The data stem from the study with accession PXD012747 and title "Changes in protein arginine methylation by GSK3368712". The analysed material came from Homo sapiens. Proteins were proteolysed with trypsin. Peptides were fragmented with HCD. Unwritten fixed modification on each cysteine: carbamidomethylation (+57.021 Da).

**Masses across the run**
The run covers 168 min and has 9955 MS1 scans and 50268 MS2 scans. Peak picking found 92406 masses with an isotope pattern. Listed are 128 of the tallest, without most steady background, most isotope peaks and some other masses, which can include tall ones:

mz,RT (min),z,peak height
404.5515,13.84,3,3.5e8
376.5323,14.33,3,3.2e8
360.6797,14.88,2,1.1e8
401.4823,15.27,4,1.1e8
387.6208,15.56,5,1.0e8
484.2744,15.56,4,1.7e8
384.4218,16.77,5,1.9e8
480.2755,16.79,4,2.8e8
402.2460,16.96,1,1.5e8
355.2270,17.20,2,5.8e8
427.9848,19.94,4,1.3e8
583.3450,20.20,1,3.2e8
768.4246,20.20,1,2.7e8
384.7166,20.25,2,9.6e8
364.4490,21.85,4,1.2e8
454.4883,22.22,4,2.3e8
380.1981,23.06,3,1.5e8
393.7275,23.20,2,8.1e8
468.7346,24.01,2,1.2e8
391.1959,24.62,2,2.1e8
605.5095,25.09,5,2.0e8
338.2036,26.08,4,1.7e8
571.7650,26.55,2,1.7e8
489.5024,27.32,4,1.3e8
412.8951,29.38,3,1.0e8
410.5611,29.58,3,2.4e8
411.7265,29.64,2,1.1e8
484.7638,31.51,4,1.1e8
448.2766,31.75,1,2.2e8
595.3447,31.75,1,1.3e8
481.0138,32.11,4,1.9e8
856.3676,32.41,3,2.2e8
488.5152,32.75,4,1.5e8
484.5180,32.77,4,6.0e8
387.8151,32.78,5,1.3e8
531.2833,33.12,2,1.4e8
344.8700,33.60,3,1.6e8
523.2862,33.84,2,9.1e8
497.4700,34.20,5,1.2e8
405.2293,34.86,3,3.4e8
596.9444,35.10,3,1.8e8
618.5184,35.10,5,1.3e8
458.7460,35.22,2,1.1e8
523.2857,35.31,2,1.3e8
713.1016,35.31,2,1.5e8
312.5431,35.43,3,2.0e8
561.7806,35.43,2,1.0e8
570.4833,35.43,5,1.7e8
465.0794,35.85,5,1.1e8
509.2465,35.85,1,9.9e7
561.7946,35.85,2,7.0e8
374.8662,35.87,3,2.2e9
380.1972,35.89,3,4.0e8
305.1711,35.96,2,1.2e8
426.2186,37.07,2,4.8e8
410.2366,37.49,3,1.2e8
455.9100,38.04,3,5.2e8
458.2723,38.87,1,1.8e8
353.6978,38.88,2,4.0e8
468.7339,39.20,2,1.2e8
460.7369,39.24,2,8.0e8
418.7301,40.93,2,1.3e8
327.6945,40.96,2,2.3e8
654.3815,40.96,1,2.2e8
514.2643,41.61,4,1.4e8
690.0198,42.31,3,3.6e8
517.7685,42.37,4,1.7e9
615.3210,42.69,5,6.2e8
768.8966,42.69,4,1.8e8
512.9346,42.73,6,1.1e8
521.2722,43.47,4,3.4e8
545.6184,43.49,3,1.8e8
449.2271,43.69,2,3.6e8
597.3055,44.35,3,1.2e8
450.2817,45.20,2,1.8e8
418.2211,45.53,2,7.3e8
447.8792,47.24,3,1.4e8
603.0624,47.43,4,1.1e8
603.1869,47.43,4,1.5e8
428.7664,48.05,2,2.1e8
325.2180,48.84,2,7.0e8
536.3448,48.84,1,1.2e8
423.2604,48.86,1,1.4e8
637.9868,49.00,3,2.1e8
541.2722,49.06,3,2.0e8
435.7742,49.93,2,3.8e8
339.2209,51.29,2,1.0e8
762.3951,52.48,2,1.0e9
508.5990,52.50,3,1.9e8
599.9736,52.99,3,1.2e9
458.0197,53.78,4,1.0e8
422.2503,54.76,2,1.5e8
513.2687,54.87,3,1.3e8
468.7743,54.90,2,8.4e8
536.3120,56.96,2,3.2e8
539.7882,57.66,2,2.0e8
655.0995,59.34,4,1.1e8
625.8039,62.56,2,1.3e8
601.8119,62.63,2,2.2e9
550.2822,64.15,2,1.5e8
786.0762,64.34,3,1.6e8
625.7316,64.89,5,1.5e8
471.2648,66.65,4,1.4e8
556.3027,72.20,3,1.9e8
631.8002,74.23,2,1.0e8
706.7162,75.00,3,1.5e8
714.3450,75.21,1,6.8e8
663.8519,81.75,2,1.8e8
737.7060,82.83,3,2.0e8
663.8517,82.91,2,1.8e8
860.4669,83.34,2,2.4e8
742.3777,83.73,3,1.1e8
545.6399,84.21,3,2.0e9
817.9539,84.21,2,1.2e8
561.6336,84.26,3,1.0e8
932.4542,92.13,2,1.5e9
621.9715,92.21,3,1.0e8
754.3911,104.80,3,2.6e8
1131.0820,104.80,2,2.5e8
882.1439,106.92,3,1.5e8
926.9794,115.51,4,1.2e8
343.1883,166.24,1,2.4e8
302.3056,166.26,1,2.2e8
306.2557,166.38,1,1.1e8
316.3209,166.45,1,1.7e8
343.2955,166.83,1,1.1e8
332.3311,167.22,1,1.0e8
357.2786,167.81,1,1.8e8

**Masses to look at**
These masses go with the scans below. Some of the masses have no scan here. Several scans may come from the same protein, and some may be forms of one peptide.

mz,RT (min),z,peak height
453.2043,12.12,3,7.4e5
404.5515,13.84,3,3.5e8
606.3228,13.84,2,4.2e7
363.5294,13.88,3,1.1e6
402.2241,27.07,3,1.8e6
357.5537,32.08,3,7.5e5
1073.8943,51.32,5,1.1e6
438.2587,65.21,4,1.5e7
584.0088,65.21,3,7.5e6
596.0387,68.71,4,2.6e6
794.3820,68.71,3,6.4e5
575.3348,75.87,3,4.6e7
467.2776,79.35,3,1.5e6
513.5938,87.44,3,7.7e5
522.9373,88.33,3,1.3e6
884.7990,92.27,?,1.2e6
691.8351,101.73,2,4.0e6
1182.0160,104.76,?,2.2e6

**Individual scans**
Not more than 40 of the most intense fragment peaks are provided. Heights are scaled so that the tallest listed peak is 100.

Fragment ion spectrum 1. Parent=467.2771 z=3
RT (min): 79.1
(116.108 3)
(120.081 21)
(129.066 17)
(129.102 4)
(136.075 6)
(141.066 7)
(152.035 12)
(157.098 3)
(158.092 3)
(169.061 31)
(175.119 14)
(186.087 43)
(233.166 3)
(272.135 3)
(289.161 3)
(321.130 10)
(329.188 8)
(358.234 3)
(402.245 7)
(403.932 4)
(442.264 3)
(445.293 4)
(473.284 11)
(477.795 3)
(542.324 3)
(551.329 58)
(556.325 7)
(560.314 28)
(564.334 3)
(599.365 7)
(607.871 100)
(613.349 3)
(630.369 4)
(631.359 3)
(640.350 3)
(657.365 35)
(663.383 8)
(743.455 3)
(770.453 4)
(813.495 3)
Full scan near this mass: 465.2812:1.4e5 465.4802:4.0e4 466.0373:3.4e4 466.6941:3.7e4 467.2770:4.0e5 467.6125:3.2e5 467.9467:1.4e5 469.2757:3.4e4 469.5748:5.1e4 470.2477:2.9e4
Peak identities: 175.119 [y1 +R] | 289.161 [y2 +N] | 402.245 [y3 +L] | 473.284 [y4 +A] | 560.314 [y5 +S] | 657.365 [y6 +P] | 329.188 [y6²⁺] | 770.453 [y7 +L] | 477.795 [y8²⁺ +R(me2)] | 551.329 [y9²⁺ +F] | 607.871 [y10²⁺ +L] | 186.087 [b2 +GQ] | 630.369 [b5 +LFR(me2)] | 743.455 [b6 +L] | 272.135 [y2-NH3] | 542.324 [y9-H2O²⁺] | 663.383 [y11-NH3²⁺] | 169.061 [b2-NH3] | 158.092 [a2] | 445.293 [internal LFR(me2)] | 120.081 [F immonium]
Sequence: GQLFR(me2)LPSALNR
Est. probability: 0.90

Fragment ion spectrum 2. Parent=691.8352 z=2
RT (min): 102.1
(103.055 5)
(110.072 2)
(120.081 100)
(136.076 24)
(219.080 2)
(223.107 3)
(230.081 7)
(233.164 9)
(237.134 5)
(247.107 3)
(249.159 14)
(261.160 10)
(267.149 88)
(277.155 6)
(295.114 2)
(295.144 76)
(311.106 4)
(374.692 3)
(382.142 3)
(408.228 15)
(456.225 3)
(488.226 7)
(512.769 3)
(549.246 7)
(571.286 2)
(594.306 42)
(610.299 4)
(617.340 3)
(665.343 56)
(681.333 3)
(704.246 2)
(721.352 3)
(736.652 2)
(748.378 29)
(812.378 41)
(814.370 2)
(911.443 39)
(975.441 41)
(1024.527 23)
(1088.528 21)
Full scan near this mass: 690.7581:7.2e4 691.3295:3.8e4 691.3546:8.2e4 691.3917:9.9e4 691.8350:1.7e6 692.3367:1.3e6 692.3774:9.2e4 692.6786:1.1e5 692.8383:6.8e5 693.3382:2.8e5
Peak identities: 594.306 [y4] | 665.343 [y5 +A] | 812.378 [y6 +M(ox)] | 975.441 [y7 +Y] | 488.226 [y7²⁺] | 1088.528 [y8 +L] | 295.144 [b2 +FF] | 408.228 [b3 +L] | 571.286 [b4 +Y] | 748.378 [y6-CH4SO] | 911.443 [y7-CH4SO] | 456.225 [y7-CH4SO²⁺] | 1024.527 [y8-CH4SO] | 267.149 [a2] | 219.080 [internal M(ox)A] | 233.164 [internal FL-CO] | 249.159 [internal LY-CO] | 261.160 [internal FL] | 277.155 [internal LY] | 311.106 [internal YM(ox)] | 382.142 [internal YM(ox)A] | 120.081 [F immonium] | 136.076 [Y immonium]
Sequence: FFLYM(ox)APR(me2)YM
Est. probability: 0.85

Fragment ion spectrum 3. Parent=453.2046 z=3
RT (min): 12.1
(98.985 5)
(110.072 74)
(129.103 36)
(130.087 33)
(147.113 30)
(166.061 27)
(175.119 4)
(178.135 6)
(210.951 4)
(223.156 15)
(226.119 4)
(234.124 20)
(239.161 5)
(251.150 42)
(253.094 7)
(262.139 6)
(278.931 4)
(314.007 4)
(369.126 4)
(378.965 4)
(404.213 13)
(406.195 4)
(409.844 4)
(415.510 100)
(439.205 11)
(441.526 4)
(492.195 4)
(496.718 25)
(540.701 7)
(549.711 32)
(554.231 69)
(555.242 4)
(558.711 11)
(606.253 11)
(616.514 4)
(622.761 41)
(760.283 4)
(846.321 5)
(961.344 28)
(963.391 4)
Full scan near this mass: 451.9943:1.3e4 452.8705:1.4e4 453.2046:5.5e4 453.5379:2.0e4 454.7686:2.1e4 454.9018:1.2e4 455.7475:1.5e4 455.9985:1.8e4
Peak identities: 147.113 [y1 +K] | 262.139 [y2 +D] | 406.195 [y4 +GS] | 439.205 [y8²⁺] | 496.718 [y9²⁺ +D] | 554.231 [y10²⁺ +D] | 622.761 [y11²⁺ +H] | 415.510 [y11³⁺] | 251.150 [b2 +LH] | 606.253 [b11²⁺] | 129.103 [y1-H2O] | 130.087 [y1-NH3] | 223.156 [a2] | 253.094 [internal HD] | 110.072 [H immonium]
Sequence: LHDDREGEGSDK
Est. probability: 0.99

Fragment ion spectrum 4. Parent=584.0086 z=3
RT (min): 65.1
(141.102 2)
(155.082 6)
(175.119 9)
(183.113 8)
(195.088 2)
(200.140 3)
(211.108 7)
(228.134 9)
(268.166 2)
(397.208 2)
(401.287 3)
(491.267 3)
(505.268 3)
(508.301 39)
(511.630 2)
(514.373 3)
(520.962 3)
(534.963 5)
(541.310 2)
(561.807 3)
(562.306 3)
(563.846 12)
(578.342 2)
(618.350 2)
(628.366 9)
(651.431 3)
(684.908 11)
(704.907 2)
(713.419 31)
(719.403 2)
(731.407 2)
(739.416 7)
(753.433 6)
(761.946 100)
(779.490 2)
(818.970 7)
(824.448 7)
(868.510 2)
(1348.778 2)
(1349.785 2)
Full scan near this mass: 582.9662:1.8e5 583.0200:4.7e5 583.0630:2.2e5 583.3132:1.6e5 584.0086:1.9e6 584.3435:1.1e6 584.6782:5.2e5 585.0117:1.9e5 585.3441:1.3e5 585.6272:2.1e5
Peak identities: 175.119 [y1 +R] | 401.287 [y3 +LL] | 514.373 [y4 +L] | 651.431 [y5 +H] | 779.490 [y6 +Q] | 563.846 [y8²⁺ +YR(me2)] | 628.366 [y9²⁺ +E] | 684.908 [y10²⁺ +L] | 713.419 [y11²⁺ +G] | 761.946 [y12²⁺ +P] | 508.301 [y12³⁺] | 818.970 [y13²⁺ +N] | 228.134 [b2 +IN] | 704.907 [y11-NH3²⁺] | 753.433 [y12-NH3²⁺] | 211.108 [b2-NH3] | 200.140 [a2] | 155.082 [internal PG] | 268.166 [internal PGL] | 397.208 [internal PGLE]
Sequence: INPGLEYR(me2)QHLLLR
Est. probability: 0.90

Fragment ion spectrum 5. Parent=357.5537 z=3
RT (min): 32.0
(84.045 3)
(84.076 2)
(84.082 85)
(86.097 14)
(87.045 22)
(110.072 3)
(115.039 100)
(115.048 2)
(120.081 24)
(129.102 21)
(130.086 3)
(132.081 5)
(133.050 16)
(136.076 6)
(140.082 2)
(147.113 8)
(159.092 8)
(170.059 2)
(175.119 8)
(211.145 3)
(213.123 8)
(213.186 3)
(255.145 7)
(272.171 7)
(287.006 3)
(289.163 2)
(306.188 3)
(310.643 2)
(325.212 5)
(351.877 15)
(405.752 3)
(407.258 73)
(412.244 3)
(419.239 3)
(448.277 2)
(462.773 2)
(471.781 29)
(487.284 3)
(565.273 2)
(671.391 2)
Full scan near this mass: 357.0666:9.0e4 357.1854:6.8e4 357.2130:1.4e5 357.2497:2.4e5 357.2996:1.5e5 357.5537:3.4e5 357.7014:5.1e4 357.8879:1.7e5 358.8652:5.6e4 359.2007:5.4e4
Peak identities: 147.113 [y1 +K] | 407.258 [y3 +FL] | 471.781 [y7²⁺] | 462.773 [b7²⁺] | 129.102 [y1-H2O] | 130.086 [y1-NH3] | 351.877 [parent-NH3³⁺] | 84.045 [E-H2O immonium] | 84.082 [K-NH3 immonium] | 86.097 [L/I immonium] | 110.072 [H immonium] | 120.081 [F immonium]
Sequence: KELRHFLK
Est. probability: 0.75

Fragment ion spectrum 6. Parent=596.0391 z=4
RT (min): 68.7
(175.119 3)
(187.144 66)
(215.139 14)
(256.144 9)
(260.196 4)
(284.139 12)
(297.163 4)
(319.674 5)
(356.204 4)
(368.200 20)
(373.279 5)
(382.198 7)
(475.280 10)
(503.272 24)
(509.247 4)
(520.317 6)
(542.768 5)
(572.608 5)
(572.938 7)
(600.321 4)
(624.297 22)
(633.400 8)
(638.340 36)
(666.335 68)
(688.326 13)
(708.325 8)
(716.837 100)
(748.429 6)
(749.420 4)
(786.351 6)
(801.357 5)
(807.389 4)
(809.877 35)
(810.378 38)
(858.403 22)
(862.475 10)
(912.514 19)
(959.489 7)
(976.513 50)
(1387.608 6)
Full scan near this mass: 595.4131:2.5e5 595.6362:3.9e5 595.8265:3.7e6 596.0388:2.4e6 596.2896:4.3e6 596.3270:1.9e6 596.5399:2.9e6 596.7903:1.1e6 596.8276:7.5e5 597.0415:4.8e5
Peak identities: 175.119 [y1 +R] | 509.247 [y4 +GNY] | 786.351 [y7 +GGY] | 542.768 [y9²⁺ +NR(me2)] | 624.297 [y10²⁺ +Y] | 688.326 [y11²⁺ +Q] | 716.837 [y12²⁺ +G] | 809.877 [y13²⁺ +W] | 858.403 [y14²⁺ +P] | 572.608 [y14³⁺] | 356.204 [b3 +NR(me2)G] | 503.272 [b4 +F] | 666.335 [b5 +Y] | 382.198 [b6²⁺ +P] | 708.325 [y12-NH3²⁺] | 475.280 [a4] | 638.340 [a5] | 256.144 [internal PW-CO] | 284.139 [internal PW] | 572.938 [y14³⁺ 13C] | 810.378 [y13²⁺ 13C]
Sequence: NR(me2)GFYPWGQYNR(me2)GGYGNYR
Est. probability: 0.85

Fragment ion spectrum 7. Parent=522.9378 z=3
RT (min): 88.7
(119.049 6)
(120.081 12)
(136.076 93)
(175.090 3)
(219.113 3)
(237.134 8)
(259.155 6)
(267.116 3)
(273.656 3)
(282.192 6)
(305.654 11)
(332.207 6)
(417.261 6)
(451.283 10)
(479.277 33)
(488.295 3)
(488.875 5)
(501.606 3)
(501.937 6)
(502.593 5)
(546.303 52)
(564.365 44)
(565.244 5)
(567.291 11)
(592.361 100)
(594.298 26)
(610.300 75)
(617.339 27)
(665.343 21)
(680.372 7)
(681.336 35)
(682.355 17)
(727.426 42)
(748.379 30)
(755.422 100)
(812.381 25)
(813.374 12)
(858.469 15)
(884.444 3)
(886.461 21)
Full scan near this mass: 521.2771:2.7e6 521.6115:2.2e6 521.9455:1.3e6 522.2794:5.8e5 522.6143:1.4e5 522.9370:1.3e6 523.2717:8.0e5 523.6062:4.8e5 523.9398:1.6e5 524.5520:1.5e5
Against scan 2, this peptide measures about 184.14 Da heavier. Shared peaks include scan 2's y6. Moved by the same mass: scan 2's b2 to 479.277 (b3 here), b3 to 592.361 (b4 here), b4 to 755.422 (b5 here).
Peak identities: 610.300 [y4] | 305.654 [y4²⁺] | 681.336 [y5 +A] | 812.381 [y6 +M] | 332.207 [b2 +R(me2)F] | 479.277 [b3 +F] | 592.361 [b4 +L] | 755.422 [b5 +Y] | 886.461 [b6 +M] | 546.303 [y4-CH4SO] | 273.656 [y4-CH4SO²⁺] | 617.339 [y5-CH4SO] | 748.379 [y6-CH4SO] | 451.283 [a3] | 564.365 [a4] | 727.426 [a5] | 858.469 [a6] | 501.606 [parent-CH4SO³⁺] | 282.192 [internal PR(me2)] | 120.081 [F immonium] | 136.076 [Y immonium]
Sequence: R(me2)FFLYMAPR(me2)YM(ox)
Est. probability: 0.85

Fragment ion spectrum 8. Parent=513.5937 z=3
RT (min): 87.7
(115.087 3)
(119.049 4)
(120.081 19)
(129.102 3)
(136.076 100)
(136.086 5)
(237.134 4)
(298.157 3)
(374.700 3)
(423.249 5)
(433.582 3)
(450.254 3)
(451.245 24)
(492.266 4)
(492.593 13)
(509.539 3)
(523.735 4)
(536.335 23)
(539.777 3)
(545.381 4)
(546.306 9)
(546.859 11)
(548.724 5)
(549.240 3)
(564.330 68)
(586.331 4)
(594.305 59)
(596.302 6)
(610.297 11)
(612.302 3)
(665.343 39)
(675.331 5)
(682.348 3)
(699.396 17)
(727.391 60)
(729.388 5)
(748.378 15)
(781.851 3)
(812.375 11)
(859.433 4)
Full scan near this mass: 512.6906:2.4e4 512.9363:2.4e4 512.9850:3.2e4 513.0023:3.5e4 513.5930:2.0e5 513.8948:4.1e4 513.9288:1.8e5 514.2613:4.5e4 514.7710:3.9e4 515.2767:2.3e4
Compared with scan 7, the neutral mass is about 28.03 Da lighter. Shared peaks include that scan's y6. Shifted by that mass: that scan's b3 to 451.245, b4 to 564.330, b5 to 727.391.
Peak identities: 594.305 [y4] | 665.343 [y5 +A] | 812.375 [y6 +M(ox)] | 451.245 [b3 +RFF] | 564.330 [b4 +L] | 727.391 [b5 +Y] | 748.378 [y6-CH4SO] | 423.249 [a3] | 536.335 [a4] | 699.396 [a5] | 120.081 [F immonium] | 136.076 [Y immonium]
Sequence: RFFLYM(ox)APR(me2)YM
Est. probability: 0.85

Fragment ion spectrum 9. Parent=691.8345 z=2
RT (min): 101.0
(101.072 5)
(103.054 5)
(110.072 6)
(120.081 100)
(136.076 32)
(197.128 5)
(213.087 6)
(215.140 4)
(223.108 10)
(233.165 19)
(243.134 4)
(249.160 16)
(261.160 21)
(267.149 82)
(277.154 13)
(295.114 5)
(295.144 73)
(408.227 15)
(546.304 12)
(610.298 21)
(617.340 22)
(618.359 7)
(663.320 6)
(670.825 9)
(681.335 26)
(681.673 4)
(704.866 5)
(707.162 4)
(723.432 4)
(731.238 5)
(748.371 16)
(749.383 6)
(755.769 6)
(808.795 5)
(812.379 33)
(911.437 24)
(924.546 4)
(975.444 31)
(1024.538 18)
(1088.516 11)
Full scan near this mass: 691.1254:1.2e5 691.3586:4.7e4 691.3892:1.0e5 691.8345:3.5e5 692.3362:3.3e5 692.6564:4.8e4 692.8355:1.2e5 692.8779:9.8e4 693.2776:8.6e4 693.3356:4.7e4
Same precursor as scan 2. A modification may sit on another residue here, which would move the fragments between the two sites. Shared peaks include scan 2's b2, b3, y6, y7 and y8.
Peak identities: 610.298 [y4] | 681.335 [y5 +A] | 812.379 [y6 +M] | 975.444 [y7 +Y] | 1088.516 [y8 +L] | 295.144 [b2 +FF] | 408.227 [b3 +L] | 546.304 [y4-CH4SO] | 617.340 [y5-CH4SO] | 911.437 [y7-CH4SO] | 267.149 [a2] | 233.165 [internal FL-CO] | 249.160 [internal LY-CO] | 261.160 [internal FL] | 277.154 [internal LY] | 120.081 [F immonium] | 136.076 [Y immonium]
Sequence: FFLYMAPR(me2)YM(ox)
Est. probability: 0.85

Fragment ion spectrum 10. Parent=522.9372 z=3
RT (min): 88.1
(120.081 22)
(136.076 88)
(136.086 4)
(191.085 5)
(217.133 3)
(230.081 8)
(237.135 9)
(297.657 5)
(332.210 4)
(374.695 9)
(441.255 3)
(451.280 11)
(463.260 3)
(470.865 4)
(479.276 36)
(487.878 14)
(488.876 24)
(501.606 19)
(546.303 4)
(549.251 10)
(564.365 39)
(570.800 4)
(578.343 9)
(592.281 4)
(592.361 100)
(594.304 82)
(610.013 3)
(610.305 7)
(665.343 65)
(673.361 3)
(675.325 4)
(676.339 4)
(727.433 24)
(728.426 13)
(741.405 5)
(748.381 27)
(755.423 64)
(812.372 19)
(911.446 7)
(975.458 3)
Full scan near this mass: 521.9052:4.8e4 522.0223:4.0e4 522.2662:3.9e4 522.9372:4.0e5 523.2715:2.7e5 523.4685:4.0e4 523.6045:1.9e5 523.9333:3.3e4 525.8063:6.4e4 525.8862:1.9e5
Same precursor as scan 7. A modification may sit on another residue here, which would move the fragments between the two sites. Recurring here: scan 7's b2, b3, b4, b5 and y6.
Peak identities: 594.304 [y4] | 297.657 [y4²⁺] | 665.343 [y5 +A] | 812.372 [y6 +M(ox)] | 332.210 [b2 +R(me2)F] | 479.276 [b3 +F] | 592.361 [b4 +L] | 755.423 [b5 +Y] | 748.381 [y6-CH4SO] | 911.446 [y7-CH4SO] | 451.280 [a3] | 564.365 [a4] | 727.433 [a5] | 501.606 [parent-CH4SO³⁺] | 120.081 [F immonium] | 136.076 [Y immonium]
Sequence: R(me2)FFLYM(ox)APR(me2)YM
Est. probability: 0.85

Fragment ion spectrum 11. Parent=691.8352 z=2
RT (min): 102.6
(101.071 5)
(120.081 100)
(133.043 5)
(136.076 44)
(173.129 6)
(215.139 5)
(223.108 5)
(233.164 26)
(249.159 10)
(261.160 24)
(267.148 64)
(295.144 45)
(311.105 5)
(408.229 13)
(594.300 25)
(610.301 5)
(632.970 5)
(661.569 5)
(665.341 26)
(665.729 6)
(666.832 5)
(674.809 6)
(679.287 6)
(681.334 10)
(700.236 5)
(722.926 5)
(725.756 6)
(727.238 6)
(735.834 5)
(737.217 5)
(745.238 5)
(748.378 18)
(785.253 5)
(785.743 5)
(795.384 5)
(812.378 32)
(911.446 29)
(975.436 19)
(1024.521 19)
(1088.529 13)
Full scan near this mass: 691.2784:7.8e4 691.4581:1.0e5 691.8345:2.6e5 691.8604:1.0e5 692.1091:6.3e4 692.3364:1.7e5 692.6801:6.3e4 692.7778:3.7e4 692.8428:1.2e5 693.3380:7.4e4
The same precursor as scan 2. Shared peaks include that scan's b2, b3, y4, y5, y6, y7 and y8.
Peak identities: 594.300 [y4] | 665.341 [y5 +A] | 812.378 [y6 +M(ox)] | 975.436 [y7 +Y] | 1088.529 [y8 +L] | 295.144 [b2 +FF] | 408.229 [b3 +L] | 748.378 [y6-CH4SO] | 911.446 [y7-CH4SO] | 1024.521 [y8-CH4SO] | 267.148 [a2] | 233.164 [internal FL-CO] | 261.160 [internal FL] | 311.105 [internal YM(ox)] | 120.081 [F immonium] | 136.076 [Y immonium]
Sequence: FFLYM(ox)APR(me2)YM
Est. probability: 0.70
Lower-ranked matches: FFLYMAPR(me2)YM(ox), 0.15
The fragments leave the site open.

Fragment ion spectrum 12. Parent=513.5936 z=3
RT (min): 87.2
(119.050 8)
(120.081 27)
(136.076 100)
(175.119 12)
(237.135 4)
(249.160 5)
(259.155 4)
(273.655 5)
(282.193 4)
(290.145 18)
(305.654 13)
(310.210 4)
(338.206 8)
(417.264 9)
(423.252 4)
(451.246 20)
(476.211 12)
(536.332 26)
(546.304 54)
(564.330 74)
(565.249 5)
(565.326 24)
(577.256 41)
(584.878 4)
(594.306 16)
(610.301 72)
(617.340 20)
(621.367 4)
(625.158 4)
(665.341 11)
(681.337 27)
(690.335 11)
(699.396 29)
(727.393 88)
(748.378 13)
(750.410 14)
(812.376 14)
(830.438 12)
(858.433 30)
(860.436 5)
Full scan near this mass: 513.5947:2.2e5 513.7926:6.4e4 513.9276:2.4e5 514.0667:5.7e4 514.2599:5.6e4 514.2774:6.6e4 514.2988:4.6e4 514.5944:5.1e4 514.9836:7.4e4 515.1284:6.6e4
Same precursor as scan 8. A modification may sit on another residue here, which would move the fragments between the two sites. Recurring here: that scan's b3, b4, b5 and y6.
Peak identities: 610.301 [y4] | 305.654 [y4²⁺] | 681.337 [y5 +A] | 812.376 [y6 +M] | 451.246 [b3 +RFF] | 564.330 [b4 +L] | 727.393 [b5 +Y] | 858.433 [b6 +M] | 546.304 [y4-CH4SO] | 273.655 [y4-CH4SO²⁺] | 617.340 [y5-CH4SO] | 748.378 [y6-CH4SO] | 423.252 [a3] | 536.332 [a4] | 699.396 [a5] | 830.438 [a6] | 282.193 [internal PR(me2)] | 120.081 [F immonium] | 136.076 [Y immonium]
Sequence: RFFLYMAPR(me2)YM(ox)
Est. probability: 0.85

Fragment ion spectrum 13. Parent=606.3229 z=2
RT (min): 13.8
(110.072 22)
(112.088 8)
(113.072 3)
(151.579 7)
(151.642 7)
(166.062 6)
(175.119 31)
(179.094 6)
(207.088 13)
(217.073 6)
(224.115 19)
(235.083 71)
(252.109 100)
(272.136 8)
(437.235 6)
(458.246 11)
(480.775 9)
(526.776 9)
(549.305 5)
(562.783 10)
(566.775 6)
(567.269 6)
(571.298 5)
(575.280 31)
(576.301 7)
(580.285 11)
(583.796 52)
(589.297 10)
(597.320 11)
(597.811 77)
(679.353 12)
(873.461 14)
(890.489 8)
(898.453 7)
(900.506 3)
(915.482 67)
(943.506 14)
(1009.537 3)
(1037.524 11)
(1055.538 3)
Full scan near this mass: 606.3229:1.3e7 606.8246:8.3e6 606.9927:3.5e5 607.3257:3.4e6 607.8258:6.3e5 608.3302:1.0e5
Peak identities: 175.119 [y1 +R] | 580.285 [y4 +YQN] | 679.353 [y5 +V] | 480.775 [y7²⁺ +PR(me2)] | 549.305 [y8²⁺ +H] | 252.109 [b2 +NH] | 1037.524 [b8] | 272.136 [y2-NH3] | 943.506 [y7-NH3] | 235.083 [b2-NH3] | 224.115 [a2] | 1009.537 [a8] | 597.320 [parent-H2O²⁺] | 597.811 [parent-NH3²⁺] | 110.072 [H immonium] | 112.088 [R-NH3 immonium]
Sequence: NHPR(me2)VYQNR
Est. probability: 0.90

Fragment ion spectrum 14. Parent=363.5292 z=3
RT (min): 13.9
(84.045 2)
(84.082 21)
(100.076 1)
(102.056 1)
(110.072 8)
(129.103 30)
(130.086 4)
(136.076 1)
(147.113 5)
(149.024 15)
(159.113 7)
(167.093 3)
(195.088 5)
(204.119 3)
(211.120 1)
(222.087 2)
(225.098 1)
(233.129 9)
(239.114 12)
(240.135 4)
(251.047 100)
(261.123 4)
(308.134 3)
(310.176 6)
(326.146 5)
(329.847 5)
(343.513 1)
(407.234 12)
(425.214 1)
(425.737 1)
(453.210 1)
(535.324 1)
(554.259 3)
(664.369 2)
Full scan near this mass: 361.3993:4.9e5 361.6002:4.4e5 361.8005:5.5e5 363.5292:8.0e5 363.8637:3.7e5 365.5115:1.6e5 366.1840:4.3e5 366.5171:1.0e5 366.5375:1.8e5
Peak identities: 147.113 [y1 +K] | 310.176 [y2 +Y] | 407.234 [y3 +P] | 204.119 [y3²⁺] | 535.324 [y4 +K] | 664.369 [y5 +E] | 425.737 [y7²⁺ +SV] | 329.847 [y8³⁺ +H] | 239.114 [b2 +TH] | 326.146 [b3 +S] | 425.214 [b4 +V] | 554.259 [b5 +E] | 129.103 [y1-H2O] | 130.086 [y1-NH3] | 308.134 [b3-H2O] | 211.120 [a2] | 453.210 [internal HSVE] | 84.045 [E-H2O immonium] | 84.082 [K-NH3 immonium] | 102.056 [E immonium] | 110.072 [H immonium] | 136.076 [Y immonium]
Sequence: THSVEKPYK
Est. probability: 0.99

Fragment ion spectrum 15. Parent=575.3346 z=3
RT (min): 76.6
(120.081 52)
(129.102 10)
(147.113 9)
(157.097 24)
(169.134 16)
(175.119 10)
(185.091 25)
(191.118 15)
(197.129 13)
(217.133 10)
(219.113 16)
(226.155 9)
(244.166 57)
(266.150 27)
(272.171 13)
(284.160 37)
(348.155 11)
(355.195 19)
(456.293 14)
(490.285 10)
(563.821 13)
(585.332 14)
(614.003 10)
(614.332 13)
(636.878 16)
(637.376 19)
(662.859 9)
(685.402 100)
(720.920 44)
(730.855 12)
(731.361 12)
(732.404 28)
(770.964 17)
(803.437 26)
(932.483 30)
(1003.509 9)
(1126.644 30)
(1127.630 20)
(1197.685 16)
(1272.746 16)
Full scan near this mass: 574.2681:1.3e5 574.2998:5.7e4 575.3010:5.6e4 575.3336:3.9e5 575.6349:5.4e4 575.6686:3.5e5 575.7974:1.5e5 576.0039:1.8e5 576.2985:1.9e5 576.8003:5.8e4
Peak identities: 147.113 [y1 +K] | 244.166 [y2 +P] | 1272.746 [y11] | 636.878 [y11²⁺] | 685.402 [y12²⁺ +P] | 720.920 [y13²⁺ +A] | 185.091 [b2 +SP] | 284.160 [b3 +V] | 355.195 [b4 +A] | 129.102 [y1-H2O] | 226.155 [y2-H2O] | 266.150 [b3-H2O] | 732.404 [b14-NH3²⁺] | 157.097 [a2] | 169.134 [internal PV-CO] | 197.129 [internal PV] | 120.081 [F immonium] | 637.376 [y11²⁺ 13C]
Sequence: SPVAPPLGPR(me2)YAVFPK
Est. probability: 0.35

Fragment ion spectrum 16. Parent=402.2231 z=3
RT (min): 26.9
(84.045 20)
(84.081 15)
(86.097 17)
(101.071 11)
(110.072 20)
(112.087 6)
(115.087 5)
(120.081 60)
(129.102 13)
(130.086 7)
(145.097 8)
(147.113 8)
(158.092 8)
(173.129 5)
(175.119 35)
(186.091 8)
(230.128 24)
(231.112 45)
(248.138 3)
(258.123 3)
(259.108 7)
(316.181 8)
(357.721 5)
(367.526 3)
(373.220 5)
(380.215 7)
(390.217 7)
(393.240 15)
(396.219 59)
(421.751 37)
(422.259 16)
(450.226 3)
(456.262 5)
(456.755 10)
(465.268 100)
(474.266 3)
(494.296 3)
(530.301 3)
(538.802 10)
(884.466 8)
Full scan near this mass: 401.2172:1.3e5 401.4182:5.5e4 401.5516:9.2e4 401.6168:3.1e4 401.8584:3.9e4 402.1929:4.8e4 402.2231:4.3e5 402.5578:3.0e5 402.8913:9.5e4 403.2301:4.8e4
Peak identities: 175.119 [y1 +R] | 530.301 [y4 +NQL] | 357.721 [y5²⁺ +R(me2)] | 393.240 [y6²⁺ +A] | 421.751 [y7²⁺ +G] | 465.268 [y8²⁺ +S] | 538.802 [y9²⁺ +F] | 158.092 [y1-NH3] | 456.262 [y8-H2O²⁺] | 456.755 [y8-NH3²⁺] | 258.123 [b2-H2O] | 259.108 [b2-NH3] | 450.226 [b8-H2O²⁺] | 101.071 [a1] | 248.138 [a2] | 396.219 [parent-H2O³⁺] | 84.045 [Q-NH3 immonium] | 86.097 [L/I immonium] | 112.087 [R-NH3 immonium] | 120.081 [F immonium]
Sequence: QFSGAR(me2)NQLR
Est. probability: 0.90

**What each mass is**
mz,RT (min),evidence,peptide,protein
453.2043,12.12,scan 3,LHDDREGEGSDK,THRAP3
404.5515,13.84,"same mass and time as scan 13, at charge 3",NHPR(me2)VYQNR,THRAP3
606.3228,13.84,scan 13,NHPR(me2)VYQNR,THRAP3
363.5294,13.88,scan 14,THSVEKPYK,IKZF3
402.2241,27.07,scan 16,QFSGAR(me2)NQLR,YBX3
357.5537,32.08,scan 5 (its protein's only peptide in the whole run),KELRHFLK (uncertain),"MTRR, if the peptide is right (rests on one peptide)"
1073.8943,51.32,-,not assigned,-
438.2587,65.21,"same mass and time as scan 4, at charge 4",INPGLEYR(me2)QHLLLR,KMT2C
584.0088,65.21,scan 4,INPGLEYR(me2)QHLLLR,KMT2C
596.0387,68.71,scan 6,NR(me2)GFYPWGQYNR(me2)GGYGNYR,THRAP3
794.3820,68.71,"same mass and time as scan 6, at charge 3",NR(me2)GFYPWGQYNR(me2)GGYGNYR,THRAP3
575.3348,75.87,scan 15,SPVAPPLGPR(me2)YAVFPK (only a guess),"KMT2C, if the peptide is right"
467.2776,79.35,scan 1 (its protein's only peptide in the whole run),GQLFR(me2)LPSALNR,CRTC2 (rests on one peptide)
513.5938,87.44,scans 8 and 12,RFFLYMAPR(me2)YM(ox),ATF7IP
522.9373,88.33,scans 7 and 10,R(me2)FFLYM(ox)APR(me2)YM,ATF7IP
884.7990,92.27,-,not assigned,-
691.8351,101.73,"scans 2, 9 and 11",FFLYM(ox)APR(me2)YM,ATF7IP
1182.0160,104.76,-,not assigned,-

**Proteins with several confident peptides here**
- Scans 2, 7, 8, 9, 10, 11 and 12: 2 peptides of Isoform 2 of Activating transcription factor 7-interacting protein 1 (ATF7IP, Q6VMQ6-2). These scans cover residues 1095-1105 of its 1105 residues.
- Scans 3, 6 and 13: 3 peptides of Thyroid hormone receptor-associated protein 3 (THRAP3, Q9Y2W1). These scans cover residues 63-71, 90-108 and 882-893 of its 955 residues.